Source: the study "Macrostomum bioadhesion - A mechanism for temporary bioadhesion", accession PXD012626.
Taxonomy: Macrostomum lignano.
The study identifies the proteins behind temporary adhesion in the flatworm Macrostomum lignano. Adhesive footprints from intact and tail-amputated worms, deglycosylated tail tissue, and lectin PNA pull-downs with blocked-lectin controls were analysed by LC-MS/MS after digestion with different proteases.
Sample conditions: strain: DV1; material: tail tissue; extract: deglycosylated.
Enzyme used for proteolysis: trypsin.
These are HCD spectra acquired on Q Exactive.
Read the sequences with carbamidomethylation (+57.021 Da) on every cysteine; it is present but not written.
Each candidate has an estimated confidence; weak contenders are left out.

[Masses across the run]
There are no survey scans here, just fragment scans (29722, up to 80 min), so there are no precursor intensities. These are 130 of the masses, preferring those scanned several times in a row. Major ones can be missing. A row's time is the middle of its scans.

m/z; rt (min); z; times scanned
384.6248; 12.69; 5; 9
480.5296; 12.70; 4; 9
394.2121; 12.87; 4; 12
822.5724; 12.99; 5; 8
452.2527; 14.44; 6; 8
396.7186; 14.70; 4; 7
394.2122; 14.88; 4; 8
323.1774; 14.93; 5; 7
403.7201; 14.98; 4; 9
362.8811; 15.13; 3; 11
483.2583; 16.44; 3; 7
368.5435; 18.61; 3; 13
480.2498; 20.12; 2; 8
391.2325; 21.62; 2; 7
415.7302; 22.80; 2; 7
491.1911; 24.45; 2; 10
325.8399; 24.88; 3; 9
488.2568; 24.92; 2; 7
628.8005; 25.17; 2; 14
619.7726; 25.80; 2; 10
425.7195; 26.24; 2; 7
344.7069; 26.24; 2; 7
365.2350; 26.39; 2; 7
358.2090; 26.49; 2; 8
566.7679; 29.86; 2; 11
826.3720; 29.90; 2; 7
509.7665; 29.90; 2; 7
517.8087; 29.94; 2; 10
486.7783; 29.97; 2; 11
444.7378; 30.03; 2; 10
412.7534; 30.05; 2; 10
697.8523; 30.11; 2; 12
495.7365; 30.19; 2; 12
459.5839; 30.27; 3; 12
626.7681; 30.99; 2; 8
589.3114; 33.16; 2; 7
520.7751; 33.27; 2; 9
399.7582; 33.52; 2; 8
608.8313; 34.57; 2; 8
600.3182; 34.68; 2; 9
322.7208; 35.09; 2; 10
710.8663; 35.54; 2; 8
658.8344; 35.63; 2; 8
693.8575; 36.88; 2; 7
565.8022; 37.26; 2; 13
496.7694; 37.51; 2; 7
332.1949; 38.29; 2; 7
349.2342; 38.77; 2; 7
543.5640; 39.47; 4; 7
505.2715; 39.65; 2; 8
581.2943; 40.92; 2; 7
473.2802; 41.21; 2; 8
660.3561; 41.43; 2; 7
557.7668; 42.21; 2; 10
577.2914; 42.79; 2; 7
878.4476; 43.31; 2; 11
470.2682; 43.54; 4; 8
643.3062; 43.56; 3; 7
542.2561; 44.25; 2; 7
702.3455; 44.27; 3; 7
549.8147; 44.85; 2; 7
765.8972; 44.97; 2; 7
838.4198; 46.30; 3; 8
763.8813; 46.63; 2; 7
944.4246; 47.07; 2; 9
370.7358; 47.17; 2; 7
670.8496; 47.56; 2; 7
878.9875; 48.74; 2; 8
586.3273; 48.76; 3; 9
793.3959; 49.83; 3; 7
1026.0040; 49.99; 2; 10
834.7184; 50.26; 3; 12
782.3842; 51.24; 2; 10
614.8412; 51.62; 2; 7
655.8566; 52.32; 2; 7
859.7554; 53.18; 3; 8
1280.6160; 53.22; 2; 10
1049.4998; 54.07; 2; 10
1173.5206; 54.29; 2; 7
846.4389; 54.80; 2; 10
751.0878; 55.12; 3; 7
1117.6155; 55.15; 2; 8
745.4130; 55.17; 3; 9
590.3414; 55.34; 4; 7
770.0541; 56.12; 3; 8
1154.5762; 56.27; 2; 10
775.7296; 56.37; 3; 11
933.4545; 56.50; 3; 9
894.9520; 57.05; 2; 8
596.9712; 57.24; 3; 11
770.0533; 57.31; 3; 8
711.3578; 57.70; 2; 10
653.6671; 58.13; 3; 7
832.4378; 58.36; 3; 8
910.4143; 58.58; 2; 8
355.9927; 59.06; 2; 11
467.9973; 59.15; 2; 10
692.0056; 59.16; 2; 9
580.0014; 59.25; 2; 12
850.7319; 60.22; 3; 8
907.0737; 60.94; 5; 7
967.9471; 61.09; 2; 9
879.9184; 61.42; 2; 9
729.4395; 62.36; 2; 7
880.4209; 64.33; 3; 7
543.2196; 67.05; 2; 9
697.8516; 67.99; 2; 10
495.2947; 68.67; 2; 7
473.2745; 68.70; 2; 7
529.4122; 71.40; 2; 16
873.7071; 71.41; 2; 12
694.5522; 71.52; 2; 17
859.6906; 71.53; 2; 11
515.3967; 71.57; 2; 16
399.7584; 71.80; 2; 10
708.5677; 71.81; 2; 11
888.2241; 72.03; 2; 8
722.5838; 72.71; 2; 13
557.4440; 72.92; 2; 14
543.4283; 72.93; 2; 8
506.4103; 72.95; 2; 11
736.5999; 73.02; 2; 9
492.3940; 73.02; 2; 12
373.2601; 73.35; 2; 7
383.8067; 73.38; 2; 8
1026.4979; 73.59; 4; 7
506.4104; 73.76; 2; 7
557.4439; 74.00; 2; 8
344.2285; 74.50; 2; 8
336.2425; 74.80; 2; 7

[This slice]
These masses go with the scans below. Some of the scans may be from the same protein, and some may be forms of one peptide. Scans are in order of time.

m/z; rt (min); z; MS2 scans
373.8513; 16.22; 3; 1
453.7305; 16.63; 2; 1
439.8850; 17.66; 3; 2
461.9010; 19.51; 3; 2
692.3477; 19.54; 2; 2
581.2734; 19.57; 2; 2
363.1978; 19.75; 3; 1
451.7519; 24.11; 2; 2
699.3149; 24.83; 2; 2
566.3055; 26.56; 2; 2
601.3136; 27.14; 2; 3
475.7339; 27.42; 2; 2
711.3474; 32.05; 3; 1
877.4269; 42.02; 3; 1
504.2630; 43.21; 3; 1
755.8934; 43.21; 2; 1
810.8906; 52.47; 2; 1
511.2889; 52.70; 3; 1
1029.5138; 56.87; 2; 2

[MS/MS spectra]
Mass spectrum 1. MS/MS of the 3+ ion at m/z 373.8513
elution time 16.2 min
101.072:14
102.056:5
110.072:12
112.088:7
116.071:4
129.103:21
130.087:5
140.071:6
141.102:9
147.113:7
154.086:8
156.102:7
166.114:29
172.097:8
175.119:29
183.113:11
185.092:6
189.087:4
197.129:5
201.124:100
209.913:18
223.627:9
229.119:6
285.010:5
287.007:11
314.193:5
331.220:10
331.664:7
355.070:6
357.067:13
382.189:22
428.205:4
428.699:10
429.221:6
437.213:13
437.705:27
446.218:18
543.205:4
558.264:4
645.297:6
Marked peaks: 175.119 is y1 +R, 331.220 is y2 +R, 166.114 is y2^2+, 223.627 is y3^2+ +D, 331.664 is y5^2+ +SE, 382.189 is y6^2+ +T, 446.218 is y7^2+ +Q, 229.119 is b2 +DL, 314.193 is y2-17, 429.221 is y3-17, 558.264 is y4-17, 645.297 is y5-17, 437.213 is y7-18^2+, 437.705 is y7-17^2+, 201.124 is a2, 189.087 is internal TS, 101.072 is imm. Q, 102.056 is imm. E, 112.088 is imm. R-17
Candidate: DLQTSEDRR
Est. probability: 99%
Runners-up: -

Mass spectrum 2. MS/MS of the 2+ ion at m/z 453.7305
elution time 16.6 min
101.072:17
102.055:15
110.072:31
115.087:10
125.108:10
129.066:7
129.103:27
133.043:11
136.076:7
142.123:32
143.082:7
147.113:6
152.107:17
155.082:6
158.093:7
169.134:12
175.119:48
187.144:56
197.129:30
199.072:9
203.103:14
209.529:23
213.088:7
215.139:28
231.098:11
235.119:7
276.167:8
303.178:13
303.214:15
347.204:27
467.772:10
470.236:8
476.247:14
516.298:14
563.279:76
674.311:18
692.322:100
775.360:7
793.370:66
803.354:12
Marked peaks: 175.119 is y1 +R, 276.167 is y2 +T, 347.204 is y3 +A, 476.247 is y4 +E, 563.279 is y5 +S, 692.322 is y6 +E, 793.370 is y7 +T, 215.139 is b2 +LT, 158.093 is y1-17, 674.311 is y6-18, 775.360 is y7-18, 197.129 is b2-18, 187.144 is a2, 203.103 is internal TE-28, 213.088 is internal TE-18, 231.098 is internal TE, 102.055 is imm. E
Candidate: LTESEATR
Est. probability: 99%
Runners-up: -

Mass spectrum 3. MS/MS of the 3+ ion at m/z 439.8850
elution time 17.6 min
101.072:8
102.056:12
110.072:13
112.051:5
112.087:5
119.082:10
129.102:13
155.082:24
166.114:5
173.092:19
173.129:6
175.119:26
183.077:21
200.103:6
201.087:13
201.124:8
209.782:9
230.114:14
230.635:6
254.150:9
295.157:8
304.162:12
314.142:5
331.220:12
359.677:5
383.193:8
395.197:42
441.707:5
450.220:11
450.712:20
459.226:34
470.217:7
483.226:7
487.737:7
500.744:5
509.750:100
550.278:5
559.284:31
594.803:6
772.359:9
Marked peaks: 175.119 is y1 +R, 331.220 is y2 +R, 166.114 is y2^2+, 230.635 is y3^2+ +E, 295.157 is y4^2+ +E, 359.677 is y5^2+ +E, 395.197 is y6^2+ +A, 459.226 is y7^2+ +Q, 509.750 is y8^2+ +T, 559.284 is y9^2+ +V, 594.803 is y10^2+ +A, 201.087 is b2 +EA, 772.359 is y6-17, 450.220 is y7-18^2+, 450.712 is y7-17^2+, 500.744 is y8-18^2+, 550.278 is y9-18^2+, 183.077 is b2-18, 383.193 is b4-18, 102.056 is a1, 173.092 is a2, 173.129 is internal VT-28, 200.103 is internal QA, 201.124 is internal VT, 230.114 is internal TQ, 101.072 is imm. Q, 112.087 is imm. R-17
Candidate: EAVTQAEEERR
Est. probability: 99%
Runners-up: -

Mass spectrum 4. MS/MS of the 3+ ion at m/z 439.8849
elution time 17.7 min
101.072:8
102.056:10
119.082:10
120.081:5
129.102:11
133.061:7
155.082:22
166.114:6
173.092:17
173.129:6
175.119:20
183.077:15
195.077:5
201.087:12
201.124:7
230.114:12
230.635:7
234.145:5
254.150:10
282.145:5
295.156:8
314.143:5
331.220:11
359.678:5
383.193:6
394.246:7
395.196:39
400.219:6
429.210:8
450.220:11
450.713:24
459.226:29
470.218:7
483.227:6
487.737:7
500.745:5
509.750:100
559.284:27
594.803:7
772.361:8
The same precursor as scan 3 and at about the same time. Shared peaks include scan 3's y3^2+, y4^2+, y5^2+, y6^2+, y7^2+, y8^2+, y9^2+ and y10^2+.
Marked peaks: 175.119 is y1 +R, 331.220 is y2 +R, 166.114 is y2^2+, 230.635 is y3^2+ +E, 295.156 is y4^2+ +E, 359.678 is y5^2+ +E, 395.196 is y6^2+ +A, 459.226 is y7^2+ +Q, 509.750 is y8^2+ +T, 559.284 is y9^2+ +V, 594.803 is y10^2+ +A, 201.087 is b2 +EA, 772.361 is y6-17, 450.220 is y7-18^2+, 450.713 is y7-17^2+, 500.745 is y8-18^2+, 183.077 is b2-18, 282.145 is b3-18, 383.193 is b4-18, 102.056 is a1, 173.092 is a2, 173.129 is internal VT-28, 201.124 is internal VT, 230.114 is internal TQ, 400.219 is internal AVTQ, 101.072 is imm. Q
Candidate: EAVTQAEEERR
Est. probability: 99%
Runners-up: -

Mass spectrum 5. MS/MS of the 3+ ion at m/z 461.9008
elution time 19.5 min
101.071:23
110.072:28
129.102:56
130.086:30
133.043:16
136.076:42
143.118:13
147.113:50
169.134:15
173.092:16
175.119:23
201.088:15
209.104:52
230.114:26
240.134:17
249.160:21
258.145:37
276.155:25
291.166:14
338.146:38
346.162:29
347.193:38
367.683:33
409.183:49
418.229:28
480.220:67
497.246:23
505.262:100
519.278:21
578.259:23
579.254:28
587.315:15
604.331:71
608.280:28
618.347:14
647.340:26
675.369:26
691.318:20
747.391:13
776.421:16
Marked peaks: 147.113 is y1 +K, 276.155 is y2 +E, 347.193 is y3 +A, 418.229 is y4 +A, 505.262 is y5 +S, 604.331 is y6 +V, 675.369 is y7 +A, 776.421 is y8 +T, 209.104 is b2 +AH, 338.146 is b3 +E, 409.183 is b4 +A, 480.220 is b5 +A, 608.280 is b6 +Q, 129.102 is y1-18, 130.086 is y1-17, 258.145 is y2-18, 691.318 is b7-18, 346.162 is b7-18^2+, 173.092 is internal TA, 201.088 is internal EA, 230.114 is internal QT, 101.071 is imm. Q, 110.072 is imm. H
Candidate: AHEAAQTAVSAAEK
Est. probability: 99%
Runners-up: -

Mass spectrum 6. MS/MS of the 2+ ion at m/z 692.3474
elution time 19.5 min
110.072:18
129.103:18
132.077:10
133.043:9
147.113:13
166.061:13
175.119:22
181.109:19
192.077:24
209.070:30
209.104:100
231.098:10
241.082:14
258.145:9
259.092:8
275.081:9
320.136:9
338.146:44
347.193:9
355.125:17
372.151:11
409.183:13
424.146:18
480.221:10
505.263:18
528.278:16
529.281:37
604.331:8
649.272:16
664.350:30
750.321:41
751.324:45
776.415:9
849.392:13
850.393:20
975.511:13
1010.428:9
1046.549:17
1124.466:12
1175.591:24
Same neutral mass as scan 5, in a different charge state and at about the same time. Recurring here: that scan's b3, b4, b5, y1, y3, y5, y6 and y8.
Marked peaks: 147.113 is y1 +K, 347.193 is y3 +AE, 505.263 is y5 +SA, 604.331 is y6 +V, 776.415 is y8 +TA, 975.511 is y10 +AQ, 1046.549 is y11 +A, 1175.591 is y12 +E, 209.104 is b2 +AH, 338.146 is b3 +E, 409.183 is b4 +A, 480.221 is b5 +A, 129.103 is y1-18, 258.145 is y2-18, 320.136 is b3-18, 181.109 is a2, 110.072 is imm. H
Candidate: AHEAAQTAVSAAEK
Est. probability: 99%
Runners-up: -

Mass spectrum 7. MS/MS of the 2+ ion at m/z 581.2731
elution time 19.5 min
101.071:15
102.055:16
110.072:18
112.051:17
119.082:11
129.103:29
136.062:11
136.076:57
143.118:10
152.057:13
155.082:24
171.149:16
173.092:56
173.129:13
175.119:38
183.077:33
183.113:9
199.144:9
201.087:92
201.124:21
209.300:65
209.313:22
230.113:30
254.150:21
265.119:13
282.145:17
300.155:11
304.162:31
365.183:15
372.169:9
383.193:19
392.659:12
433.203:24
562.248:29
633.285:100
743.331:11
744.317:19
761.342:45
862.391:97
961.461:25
Marked peaks: 175.119 is y1 +R, 304.162 is y2 +E, 433.203 is y3 +E, 562.248 is y4 +E, 633.285 is y5 +A, 761.342 is y6 +Q, 862.391 is y7 +T, 961.461 is y8 +V, 201.087 is b2 +EA, 300.155 is b3 +V, 743.331 is y6-18, 744.317 is y6-17, 372.169 is y6-18^2+, 183.077 is b2-18, 282.145 is b3-18, 383.193 is b4-18, 102.055 is a1, 173.092 is a2, 173.129 is internal VT-28, 183.113 is internal VT-18, 201.124 is internal VT, 230.113 is internal TQ, 101.071 is imm. Q
Candidate: EAVTQAEEER
Est. probability: 99%
Runners-up: -

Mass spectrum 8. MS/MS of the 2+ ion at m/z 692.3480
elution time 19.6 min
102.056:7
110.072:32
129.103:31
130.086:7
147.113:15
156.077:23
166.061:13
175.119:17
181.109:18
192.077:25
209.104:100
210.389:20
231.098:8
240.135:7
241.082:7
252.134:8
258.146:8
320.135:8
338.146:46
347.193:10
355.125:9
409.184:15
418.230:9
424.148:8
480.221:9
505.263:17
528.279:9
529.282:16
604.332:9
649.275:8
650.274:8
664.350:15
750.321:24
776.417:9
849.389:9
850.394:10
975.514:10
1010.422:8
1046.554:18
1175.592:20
The same neutral mass as scan 5, at another charge and at about the same time. Shared peaks include that scan's b4, b5, y1, y3, y4, y5, y6 and y8.
Marked peaks: 147.113 is y1 +K, 347.193 is y3 +AE, 418.230 is y4 +A, 505.263 is y5 +S, 604.332 is y6 +V, 776.417 is y8 +TA, 975.514 is y10 +AQ, 1046.554 is y11 +A, 1175.592 is y12 +E, 209.104 is b2 +AH, 338.146 is b3 +E, 409.184 is b4 +A, 480.221 is b5 +A, 129.103 is y1-18, 130.086 is y1-17, 258.146 is y2-18, 320.135 is b3-18, 181.109 is a2, 102.056 is imm. E, 110.072 is imm. H
Candidate: AHEAAQTAVSAAEK
Est. probability: 99%
Runners-up: -

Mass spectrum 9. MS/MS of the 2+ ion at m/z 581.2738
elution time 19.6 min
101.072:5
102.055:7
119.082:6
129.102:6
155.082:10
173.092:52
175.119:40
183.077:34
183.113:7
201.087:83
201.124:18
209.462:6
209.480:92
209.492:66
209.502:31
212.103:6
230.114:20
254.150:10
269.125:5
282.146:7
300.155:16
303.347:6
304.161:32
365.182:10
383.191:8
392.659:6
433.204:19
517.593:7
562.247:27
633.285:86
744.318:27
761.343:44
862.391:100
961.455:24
Same precursor as scan 7 and at about the same time. Shared peaks include that scan's y1, y2, y3, y4, y5, y6, y7 and y8.
Marked peaks: 175.119 is y1 +R, 304.161 is y2 +E, 433.204 is y3 +E, 562.247 is y4 +E, 633.285 is y5 +A, 761.343 is y6 +Q, 862.391 is y7 +T, 961.455 is y8 +V, 201.087 is b2 +EA, 300.155 is b3 +V, 744.318 is y6-17, 183.077 is b2-18, 282.146 is b3-18, 383.191 is b4-18, 102.055 is a1, 173.092 is a2, 183.113 is internal VT-18, 201.124 is internal VT, 212.103 is internal TQ-18, 230.114 is internal TQ, 101.072 is imm. Q
Candidate: EAVTQAEEER
Est. probability: 99%
Runners-up: -

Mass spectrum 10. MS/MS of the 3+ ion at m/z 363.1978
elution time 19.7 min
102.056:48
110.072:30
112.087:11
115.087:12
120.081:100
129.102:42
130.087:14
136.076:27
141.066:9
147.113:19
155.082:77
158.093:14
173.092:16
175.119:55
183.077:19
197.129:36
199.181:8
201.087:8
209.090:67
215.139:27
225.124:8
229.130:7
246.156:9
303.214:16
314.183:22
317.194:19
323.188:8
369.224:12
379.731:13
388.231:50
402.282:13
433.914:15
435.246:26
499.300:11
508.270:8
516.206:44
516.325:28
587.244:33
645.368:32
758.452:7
Marked peaks: 147.113 is y1 +K, 303.214 is y2 +R, 402.282 is y3 +V, 516.325 is y4 +N, 645.368 is y5 +E, 323.188 is y5^2+, 758.452 is y6 +L, 379.731 is y6^2+, 201.087 is b2 +EA, 129.102 is y1-18, 130.087 is y1-17, 499.300 is y4-17, 314.183 is y5-18^2+, 435.246 is y7-18^2+, 183.077 is b2-18, 102.056 is a1, 173.092 is a2, 112.087 is imm. R-17
Candidate: EAELENVRK
Est. probability: 99%
Runners-up: -

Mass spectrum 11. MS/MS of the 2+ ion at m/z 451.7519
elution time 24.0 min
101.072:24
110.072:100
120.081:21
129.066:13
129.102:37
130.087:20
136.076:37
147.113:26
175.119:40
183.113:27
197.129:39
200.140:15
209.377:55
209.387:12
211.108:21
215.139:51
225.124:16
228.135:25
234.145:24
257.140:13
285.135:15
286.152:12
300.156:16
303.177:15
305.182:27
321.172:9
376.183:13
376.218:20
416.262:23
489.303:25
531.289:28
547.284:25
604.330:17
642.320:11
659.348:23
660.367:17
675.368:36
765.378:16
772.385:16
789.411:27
Marked peaks: 147.113 is y1 +K, 234.145 is y2 +S, 305.182 is y3 +A, 376.218 is y4 +A, 489.303 is y5 +L, 604.330 is y6 +D, 675.368 is y7 +A, 789.411 is y8 +N, 228.135 is b2 +LN, 129.102 is y1-18, 130.087 is y1-17, 772.385 is y8-17, 211.108 is b2-17, 200.140 is a2, 300.156 is internal ADL
Candidate: LNADLAASK
Est. probability: 99%
Runners-up: -

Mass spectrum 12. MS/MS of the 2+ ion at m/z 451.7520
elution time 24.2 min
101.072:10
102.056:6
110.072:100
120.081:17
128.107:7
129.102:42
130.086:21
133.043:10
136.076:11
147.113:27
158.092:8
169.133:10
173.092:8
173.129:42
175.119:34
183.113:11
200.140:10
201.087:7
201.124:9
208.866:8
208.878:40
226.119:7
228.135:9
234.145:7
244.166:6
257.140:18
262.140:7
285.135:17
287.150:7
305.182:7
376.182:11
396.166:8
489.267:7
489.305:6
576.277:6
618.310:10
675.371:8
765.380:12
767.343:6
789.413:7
Same precursor as scan 11 and at about the same time. Shared peaks include that scan's b2, y1, y2, y3, y5, y7 and y8.
Marked peaks: 147.113 is y1 +K, 234.145 is y2 +S, 305.182 is y3 +A, 489.305 is y5 +LA, 675.371 is y7 +AD, 789.413 is y8 +N, 228.135 is b2 +LN, 129.102 is y1-18, 130.086 is y1-17, 200.140 is a2
Candidate: LNADLAASK
Est. probability: 99%
Runners-up: -
Probably mixed in: HFELGGDK, charge 2, m/z 451.72; its peaks: 262.140 is y2, 285.135 is b2, 376.182 is y4, 489.267 is y5, 618.310 is y6, 765.380 is y7

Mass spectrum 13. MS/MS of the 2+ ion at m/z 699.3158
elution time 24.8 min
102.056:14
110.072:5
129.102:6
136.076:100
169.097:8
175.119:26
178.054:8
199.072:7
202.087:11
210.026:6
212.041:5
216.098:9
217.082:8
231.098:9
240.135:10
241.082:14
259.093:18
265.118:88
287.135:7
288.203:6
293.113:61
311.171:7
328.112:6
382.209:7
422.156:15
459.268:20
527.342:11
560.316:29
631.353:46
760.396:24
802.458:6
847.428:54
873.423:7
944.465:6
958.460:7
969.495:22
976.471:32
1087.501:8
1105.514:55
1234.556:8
Marked peaks: 175.119 is y1 +R, 288.203 is y2 +L, 459.268 is y4 +GN, 560.316 is y5 +T, 631.353 is y6 +A, 760.396 is y7 +E, 847.428 is y8 +S, 976.471 is y9 +E, 1105.514 is y10 +E, 1234.556 is y11 +E, 293.113 is b2 +YE, 422.156 is b3 +E, 958.460 is y9-18, 1087.501 is y10-18, 265.118 is a2, 199.072 is internal ES-18, 217.082 is internal ES, 231.098 is internal EE-28, 241.082 is internal EE-18, 259.093 is internal EE, 102.056 is imm. E, 136.076 is imm. Y
Candidate: YEEESEATGNLR
Est. probability: 99%
Runners-up: -

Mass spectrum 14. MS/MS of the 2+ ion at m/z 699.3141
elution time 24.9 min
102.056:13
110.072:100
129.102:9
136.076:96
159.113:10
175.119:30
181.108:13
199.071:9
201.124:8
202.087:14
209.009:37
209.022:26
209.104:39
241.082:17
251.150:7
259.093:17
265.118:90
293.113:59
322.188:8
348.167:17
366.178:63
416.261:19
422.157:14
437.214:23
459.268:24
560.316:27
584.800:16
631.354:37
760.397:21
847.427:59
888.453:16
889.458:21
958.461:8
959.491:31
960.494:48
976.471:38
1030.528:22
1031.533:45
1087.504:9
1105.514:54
Same precursor as scan 13 and at about the same time. Recurring here: scan 13's y1, y4, y5, y6, y7, y8, y9 and y10.
Marked peaks: 175.119 is y1 +R, 459.268 is y4 +GNL, 560.316 is y5 +T, 631.354 is y6 +A, 760.397 is y7 +E, 847.427 is y8 +S, 976.471 is y9 +E, 1105.514 is y10 +E, 293.113 is b2 +YE, 422.157 is b3 +E, 958.461 is y9-18, 1087.504 is y10-18, 265.118 is a2, 241.082 is internal EE-18, 259.093 is internal EE, 102.056 is imm. E, 136.076 is imm. Y
Candidate: YEEESEATGNLR
Est. probability: 99%
Runners-up: -
Probably mixed in: DLHAAGQTADQIR, charge 2, m/z 698.36; its peaks: 366.178 is b3, 416.261 is y3, 437.214 is b4, 888.453 is y8, 959.491 is y9, 1030.528 is y10

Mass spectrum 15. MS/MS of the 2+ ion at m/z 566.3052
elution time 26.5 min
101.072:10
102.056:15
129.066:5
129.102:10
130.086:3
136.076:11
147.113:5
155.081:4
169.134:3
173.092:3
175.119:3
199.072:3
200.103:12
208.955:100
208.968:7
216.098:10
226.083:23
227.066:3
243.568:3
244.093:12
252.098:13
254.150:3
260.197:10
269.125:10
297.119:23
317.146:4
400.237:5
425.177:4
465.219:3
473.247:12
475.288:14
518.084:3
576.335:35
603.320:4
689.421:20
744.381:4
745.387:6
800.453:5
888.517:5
Marked peaks: 147.113 is y1 +K, 260.197 is y2 +L, 475.288 is y4 +SQ, 576.335 is y5 +T, 689.421 is y6 +L, 888.517 is y8 +AQ, 244.093 is b2 +EN, 129.102 is y1-18, 130.086 is y1-17, 800.453 is y7-17, 400.237 is y7-18^2+, 226.083 is b2-18, 227.066 is b2-17, 297.119 is b3-18, 425.177 is b4-18, 102.056 is a1, 216.098 is a2, 200.103 is internal AQ, 317.146 is internal TSQ, 101.072 is imm. Q
Candidate: ENAQLTSQLK
Est. probability: 98%
Runners-up: -

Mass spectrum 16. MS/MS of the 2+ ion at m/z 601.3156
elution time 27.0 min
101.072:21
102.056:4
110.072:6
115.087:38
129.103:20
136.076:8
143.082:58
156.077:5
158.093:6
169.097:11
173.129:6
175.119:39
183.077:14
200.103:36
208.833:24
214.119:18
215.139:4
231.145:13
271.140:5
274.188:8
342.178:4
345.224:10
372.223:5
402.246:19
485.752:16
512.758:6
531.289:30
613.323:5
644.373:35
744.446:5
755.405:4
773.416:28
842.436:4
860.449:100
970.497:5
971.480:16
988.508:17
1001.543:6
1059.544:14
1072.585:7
Marked peaks: 175.119 is y1 +R, 274.188 is y2 +V, 402.246 is y3 +Q, 531.289 is y4 +E, 644.373 is y5 +L, 773.416 is y6 +E, 860.449 is y7 +S, 988.508 is y8 +Q, 1059.544 is y9 +A, 143.082 is b2 +AA, 214.119 is b3 +A, 342.178 is b4 +Q, 158.093 is y1-17, 755.405 is y6-18, 842.436 is y7-18, 970.497 is y8-18, 971.480 is y8-17, 485.752 is y8-18^2+, 115.087 is a2, 200.103 is internal AQ, 271.140 is internal AAQ, 101.072 is imm. Q, 102.056 is imm. E
Candidate: AAAQSELEQVR
Est. probability: 99%
Runners-up: -

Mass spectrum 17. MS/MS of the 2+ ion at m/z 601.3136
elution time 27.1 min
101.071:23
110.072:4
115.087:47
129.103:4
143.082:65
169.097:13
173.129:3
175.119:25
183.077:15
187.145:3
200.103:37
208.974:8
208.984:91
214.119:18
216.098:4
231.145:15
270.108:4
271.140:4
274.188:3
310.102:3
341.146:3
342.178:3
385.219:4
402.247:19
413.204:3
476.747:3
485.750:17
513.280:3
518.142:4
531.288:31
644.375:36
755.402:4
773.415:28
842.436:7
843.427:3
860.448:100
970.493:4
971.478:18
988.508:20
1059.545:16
Same precursor as scan 16 and at about the same time. The peaks in common include that scan's y2, y3, y4, y5, y6, y7, y8 and y9.
Marked peaks: 175.119 is y1 +R, 274.188 is y2 +V, 402.247 is y3 +Q, 531.288 is y4 +E, 644.375 is y5 +L, 773.415 is y6 +E, 860.448 is y7 +S, 988.508 is y8 +Q, 1059.545 is y9 +A, 143.082 is b2 +AA, 214.119 is b3 +A, 342.178 is b4 +Q, 385.219 is y3-17, 513.280 is y4-18, 755.402 is y6-18, 842.436 is y7-18, 843.427 is y7-17, 970.493 is y8-18, 971.478 is y8-17, 485.750 is y8-18^2+, 115.087 is a2, 200.103 is internal AQ, 216.098 is internal QS, 271.140 is internal AAQ, 101.071 is imm. Q
Candidate: AAAQSELEQVR
Est. probability: 99%
Runners-up: -

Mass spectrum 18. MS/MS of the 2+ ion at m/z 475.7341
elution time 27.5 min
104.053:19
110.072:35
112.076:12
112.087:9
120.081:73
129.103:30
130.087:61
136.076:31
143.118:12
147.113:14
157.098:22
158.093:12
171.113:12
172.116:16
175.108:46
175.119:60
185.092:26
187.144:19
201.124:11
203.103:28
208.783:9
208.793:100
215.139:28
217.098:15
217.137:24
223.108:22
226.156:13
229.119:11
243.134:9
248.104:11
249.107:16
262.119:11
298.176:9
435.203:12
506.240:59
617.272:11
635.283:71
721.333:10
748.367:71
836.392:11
Marked peaks: 175.119 is y1 +R, 435.203 is y3 +ME, 506.240 is y4 +A, 635.283 is y5 +E, 748.367 is y6 +L, 203.103 is b2 +TT, 158.093 is y1-17, 617.272 is y5-18, 185.092 is b2-18, 298.176 is b3-18, 175.108 is a2, 104.053 is imm. M, 112.087 is imm. R-17
Candidate: TTLEAMER
Est. probability: 99%
Runners-up: -

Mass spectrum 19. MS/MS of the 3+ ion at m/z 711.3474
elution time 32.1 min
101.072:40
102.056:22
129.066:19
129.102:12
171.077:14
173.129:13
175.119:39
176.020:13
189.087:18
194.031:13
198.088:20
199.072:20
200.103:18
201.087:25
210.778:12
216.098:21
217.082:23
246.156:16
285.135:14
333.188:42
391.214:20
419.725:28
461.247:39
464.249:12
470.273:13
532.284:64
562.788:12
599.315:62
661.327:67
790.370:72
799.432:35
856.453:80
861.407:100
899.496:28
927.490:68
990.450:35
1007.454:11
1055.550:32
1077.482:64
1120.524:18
Marked peaks: 175.119 is y1 +R, 246.156 is y2 +A, 333.188 is y3 +S, 461.247 is y4 +Q, 532.284 is y5 +A, 661.327 is y6 +E, 790.370 is y7 +E, 861.407 is y8 +A, 990.450 is y9 +E, 1077.482 is y10 +S, 470.273 is b4, 599.315 is b5 +E, 799.432 is b7 +LS, 856.453 is b8 +G, 927.490 is b9 +A, 464.249 is b9^2+, 1055.550 is b10 +Q, 391.214 is b7-18^2+, 419.725 is b8-18^2+, 562.788 is b11-18^2+, 899.496 is a9, 129.066 is internal GA, 189.087 is internal SE-28, 198.088 is internal QS-18, 199.072 is internal SE-18, 200.103 is internal AQ, 201.087 is internal EA, 216.098 is internal QS, 217.082 is internal SE, 101.072 is imm. Q, 102.056 is imm. E
Candidate: RLEAELSGAQSEAEEAQSAR
Est. probability: 99%
Runners-up: -

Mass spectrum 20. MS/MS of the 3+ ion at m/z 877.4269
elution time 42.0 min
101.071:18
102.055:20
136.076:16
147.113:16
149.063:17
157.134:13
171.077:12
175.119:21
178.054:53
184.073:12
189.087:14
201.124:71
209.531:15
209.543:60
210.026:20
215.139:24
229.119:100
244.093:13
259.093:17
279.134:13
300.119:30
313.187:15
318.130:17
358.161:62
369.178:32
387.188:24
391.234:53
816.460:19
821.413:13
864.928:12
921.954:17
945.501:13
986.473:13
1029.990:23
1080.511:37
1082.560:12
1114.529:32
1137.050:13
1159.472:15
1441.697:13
Marked peaks: 175.119 is y1 +R, 816.460 is y7, 945.501 is y8 +E, 1082.560 is y9 +H, 1441.697 is y13, 821.413 is y15^2+ +SL, 864.928 is y16^2+ +S, 921.954 is y17^2+ +N, 986.473 is y18^2+ +E, 1029.990 is y19^2+ +S, 1080.511 is y20^2+ +T, 1137.050 is y21^2+ +L, 229.119 is b2 +VE, 358.161 is b3 +E, 201.124 is a2, 171.077 is internal TS-18, 189.087 is internal TS, 215.139 is internal LT, 244.093 is internal EN, 259.093 is internal EE, 300.119 is internal TSE-18, 318.130 is internal TSE, 101.071 is imm. Q, 102.055 is imm. E
Candidate: VEELTSENSSLSSANHELQSELAR
Est. probability: 99%
Runners-up: -

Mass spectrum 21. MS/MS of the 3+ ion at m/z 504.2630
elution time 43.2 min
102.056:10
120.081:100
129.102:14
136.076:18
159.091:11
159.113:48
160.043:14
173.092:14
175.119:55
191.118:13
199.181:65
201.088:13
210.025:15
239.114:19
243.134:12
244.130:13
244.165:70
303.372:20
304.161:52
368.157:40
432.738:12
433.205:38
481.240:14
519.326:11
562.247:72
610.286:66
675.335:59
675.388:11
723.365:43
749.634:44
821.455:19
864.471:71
Marked peaks: 175.119 is y1 +R, 304.161 is y2 +E, 433.205 is y3 +E, 562.247 is y4 +E, 675.335 is y5 +L, 239.114 is b2 +TH, 368.157 is b3 +E, 481.240 is b4 +L, 610.286 is b5 +E, 723.365 is b6 +I, 243.134 is internal EL, 102.056 is imm. E
Candidate: THELEILLEEER
Est. probability: 99%
Runners-up: -

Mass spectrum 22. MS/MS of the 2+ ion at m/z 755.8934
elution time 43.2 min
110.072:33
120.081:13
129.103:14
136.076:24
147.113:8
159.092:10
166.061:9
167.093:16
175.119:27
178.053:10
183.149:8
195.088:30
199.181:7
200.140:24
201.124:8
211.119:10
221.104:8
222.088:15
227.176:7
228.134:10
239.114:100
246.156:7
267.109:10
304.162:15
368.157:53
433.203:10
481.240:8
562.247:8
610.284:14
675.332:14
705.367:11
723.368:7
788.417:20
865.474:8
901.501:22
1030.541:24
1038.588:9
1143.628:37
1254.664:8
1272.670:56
The same neutral mass as scan 21, in a different charge state and at about the same time. Recurring here: that scan's b4, b5, b6, y1, y2, y3, y4 and y5.
Marked peaks: 175.119 is y1 +R, 304.162 is y2 +E, 433.203 is y3 +E, 562.247 is y4 +E, 675.332 is y5 +L, 788.417 is y6 +L, 901.501 is y7 +I, 1030.541 is y8 +E, 1143.628 is y9 +L, 1272.670 is y10 +E, 705.367 is y11^2+ +H, 239.114 is b2 +TH, 368.157 is b3 +E, 481.240 is b4 +L, 610.284 is b5 +E, 723.368 is b6 +I, 1254.664 is y10-18, 221.104 is b2-18, 211.119 is a2, 199.181 is internal IL-28, 227.176 is internal IL, 267.109 is internal HE, 110.072 is imm. H
Candidate: THELEILLEEER
Est. probability: 99%
Runners-up: -

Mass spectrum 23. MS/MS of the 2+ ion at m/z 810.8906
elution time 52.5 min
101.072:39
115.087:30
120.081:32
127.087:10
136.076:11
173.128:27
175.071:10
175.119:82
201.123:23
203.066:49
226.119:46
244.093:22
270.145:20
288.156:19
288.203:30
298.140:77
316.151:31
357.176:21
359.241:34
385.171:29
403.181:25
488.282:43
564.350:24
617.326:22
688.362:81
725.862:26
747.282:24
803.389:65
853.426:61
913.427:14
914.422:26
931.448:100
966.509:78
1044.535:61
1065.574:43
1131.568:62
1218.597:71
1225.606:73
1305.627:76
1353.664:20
Marked peaks: 175.119 is y1 +R, 288.203 is y2 +L, 359.241 is y3 +A, 488.282 is y4 +E, 617.326 is y5 +E, 688.362 is y6 +A, 803.389 is y7 +D, 931.448 is y8 +Q, 1044.535 is y9 +L, 1131.568 is y10 +S, 1218.597 is y11 +S, 1305.627 is y12 +S, 203.066 is b2 +DS, 316.151 is b3 +L, 403.181 is b4 +S, 914.422 is y8-17, 298.140 is b3-18, 385.171 is b4-18, 175.071 is a2, 288.156 is a3, 173.128 is internal SL-28, 201.123 is internal SL, 244.093 is internal QD, 357.176 is internal LQD, 101.072 is imm. Q
Candidate: DSLSSSLQDAEEALR
Est. probability: 99%
Runners-up: -
Probably mixed in: IGPQCVLCEYIIR, charge 2, m/z 810.92; its peaks: 564.350 is y4, 853.426 is y6, 966.509 is y7, 1065.574 is y8, 1225.606 is y9, 1353.664 is y10

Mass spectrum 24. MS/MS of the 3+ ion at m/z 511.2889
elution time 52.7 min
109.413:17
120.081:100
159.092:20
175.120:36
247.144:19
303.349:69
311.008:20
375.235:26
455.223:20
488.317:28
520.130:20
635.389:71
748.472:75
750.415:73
Marked peaks: 175.120 is y1 +R, 375.235 is y3 +SI, 488.317 is y4 +L, 635.389 is y5 +F, 750.415 is y6 +D, 455.223 is b4, 120.081 is imm. F
Candidate: NKDPITLDFLSIR
Est. probability: 99%
Runners-up: -

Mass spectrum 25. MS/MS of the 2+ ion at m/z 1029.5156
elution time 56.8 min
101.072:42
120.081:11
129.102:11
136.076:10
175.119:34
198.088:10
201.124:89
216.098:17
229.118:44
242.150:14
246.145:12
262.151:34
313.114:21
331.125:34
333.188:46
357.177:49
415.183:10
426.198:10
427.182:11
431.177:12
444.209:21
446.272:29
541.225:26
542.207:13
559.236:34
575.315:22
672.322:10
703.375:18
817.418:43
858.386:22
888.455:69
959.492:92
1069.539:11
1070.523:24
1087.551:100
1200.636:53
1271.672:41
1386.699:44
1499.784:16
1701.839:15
Marked peaks: 175.119 is y1 +R, 262.151 is y2 +S, 333.188 is y3 +A, 446.272 is y4 +L, 575.315 is y5 +E, 703.375 is y6 +Q, 817.418 is y7 +N, 888.455 is y8 +A, 959.492 is y9 +A, 1087.551 is y10 +Q, 1200.636 is y11 +L, 1271.672 is y12 +A, 1386.699 is y13 +D, 1499.784 is y14 +L, 1701.839 is y16 +SD, 229.118 is b2 +DI, 357.177 is b3 +Q, 444.209 is b4 +S, 559.236 is b5 +D, 672.322 is b6 +L, 858.386 is b8 +DA, 1069.539 is y10-18, 1070.523 is y10-17, 426.198 is b4-18, 427.182 is b4-17, 541.225 is b5-18, 542.207 is b5-17, 201.124 is a2, 198.088 is internal QS-18, 216.098 is internal QS, 242.150 is internal IQ, 313.114 is internal QSD-18, 331.125 is internal QSD, 415.183 is internal DLDA, 431.177 is internal SDLD, 101.072 is imm. Q
Candidate: DIQSDLDALQAANQELASR
Est. probability: 90%
Runners-up: -

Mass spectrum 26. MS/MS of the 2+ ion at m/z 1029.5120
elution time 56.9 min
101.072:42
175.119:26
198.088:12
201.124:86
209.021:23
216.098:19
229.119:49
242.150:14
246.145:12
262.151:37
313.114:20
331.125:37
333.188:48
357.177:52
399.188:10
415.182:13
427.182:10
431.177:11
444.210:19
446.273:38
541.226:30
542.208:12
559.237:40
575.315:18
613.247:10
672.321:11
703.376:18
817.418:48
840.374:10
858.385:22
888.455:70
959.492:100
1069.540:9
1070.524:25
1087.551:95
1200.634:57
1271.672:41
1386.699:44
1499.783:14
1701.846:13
Same precursor as scan 25 and at about the same time. The peaks in common include that scan's y8, y9, y10, y11, y12, y13, y14 and y16.
Marked peaks: 175.119 is y1 +R, 262.151 is y2 +S, 333.188 is y3 +A, 446.273 is y4 +L, 575.315 is y5 +E, 703.376 is y6 +Q, 817.418 is y7 +N, 888.455 is y8 +A, 959.492 is y9 +A, 1087.551 is y10 +Q, 1200.634 is y11 +L, 1271.672 is y12 +A, 1386.699 is y13 +D, 1499.783 is y14 +L, 1701.846 is y16 +SD, 229.119 is b2 +DI, 357.177 is b3 +Q, 444.210 is b4 +S, 559.237 is b5 +D, 672.321 is b6 +L, 858.385 is b8 +DA, 1069.540 is y10-18, 1070.524 is y10-17, 427.182 is b4-17, 541.226 is b5-18, 542.208 is b5-17, 840.374 is b8-18, 201.124 is a2, 198.088 is internal QS-18, 216.098 is internal QS, 242.150 is internal IQ, 313.114 is internal QSD-18, 331.125 is internal QSD, 415.182 is internal DLDA, 431.177 is internal SDLD, 101.072 is imm. Q
Candidate: DIQSDLDALQAANQELASR
Est. probability: 99%
Runners-up: -

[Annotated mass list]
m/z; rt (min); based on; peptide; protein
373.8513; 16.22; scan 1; DLQTSEDRR; Paramyosin (A0A1I8H9N2)
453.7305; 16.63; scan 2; LTESEATR; Paramyosin (A0A1I8H9N2)
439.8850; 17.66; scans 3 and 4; EAVTQAEEERR; Paramyosin (A0A1I8H9N2)
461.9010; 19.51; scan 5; AHEAAQTAVSAAEK; Paramyosin (A0A1I8H9N2)
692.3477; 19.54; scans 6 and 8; AHEAAQTAVSAAEK; Paramyosin (A0A1I8H9N2)
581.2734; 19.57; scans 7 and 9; EAVTQAEEER; Paramyosin (A0A1I8H9N2)
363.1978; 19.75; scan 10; EAELENVRK; Paramyosin (A0A1I8H9N2)
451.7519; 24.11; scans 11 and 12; LNADLAASK; Paramyosin (A0A1I8H9N2)
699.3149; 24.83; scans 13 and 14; YEEESEATGNLR; Paramyosin (A0A1I8H9N2)
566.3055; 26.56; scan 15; ENAQLTSQLK; Paramyosin (A0A1I8H9N2)
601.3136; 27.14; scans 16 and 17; AAAQSELEQVR; Paramyosin (A0A1I8H9N2)
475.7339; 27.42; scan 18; TTLEAMER; Paramyosin (A0A1I8H9N2)
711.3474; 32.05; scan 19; RLEAELSGAQSEAEEAQSAR; Paramyosin (A0A1I8H9N2)
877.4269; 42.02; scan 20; VEELTSENSSLSSANHELQSELAR; Paramyosin (A0A1I8H9N2)
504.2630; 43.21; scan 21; THELEILLEEER; Paramyosin (A0A1I8H9N2)
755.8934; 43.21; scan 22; THELEILLEEER; Paramyosin (A0A1I8H9N2)
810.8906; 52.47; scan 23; DSLSSSLQDAEEALR; Paramyosin (A0A1I8H9N2)
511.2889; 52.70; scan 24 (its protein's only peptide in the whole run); NKDPITLDFLSIR; snRNP core protein D1 (A0A1I8JPC1) (rests on one peptide)
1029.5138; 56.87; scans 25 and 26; DIQSDLDALQAANQELASR; Paramyosin (A0A1I8H9N2)

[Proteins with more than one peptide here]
- Scans 1, 2, 3, 4, 5, 6, 7, 8, 9, 10, 11, 12, 13, 14, 15, 16, 17, 18, 19, 20, 21, 22, 23, 25 and 26: 16 peptides of Paramyosin (A0A1I8H9N2). These scans cover residues 1424-1435, 1441-1449, 1504-1522, 1537-1560, 1564-1572, 1578-1587, 1600-1607, 1615-1629, 1657-1665, 1728-1739, 1741-1754, 1757-1775, 1807-1826 and 1927-1937 of its 2028 residues.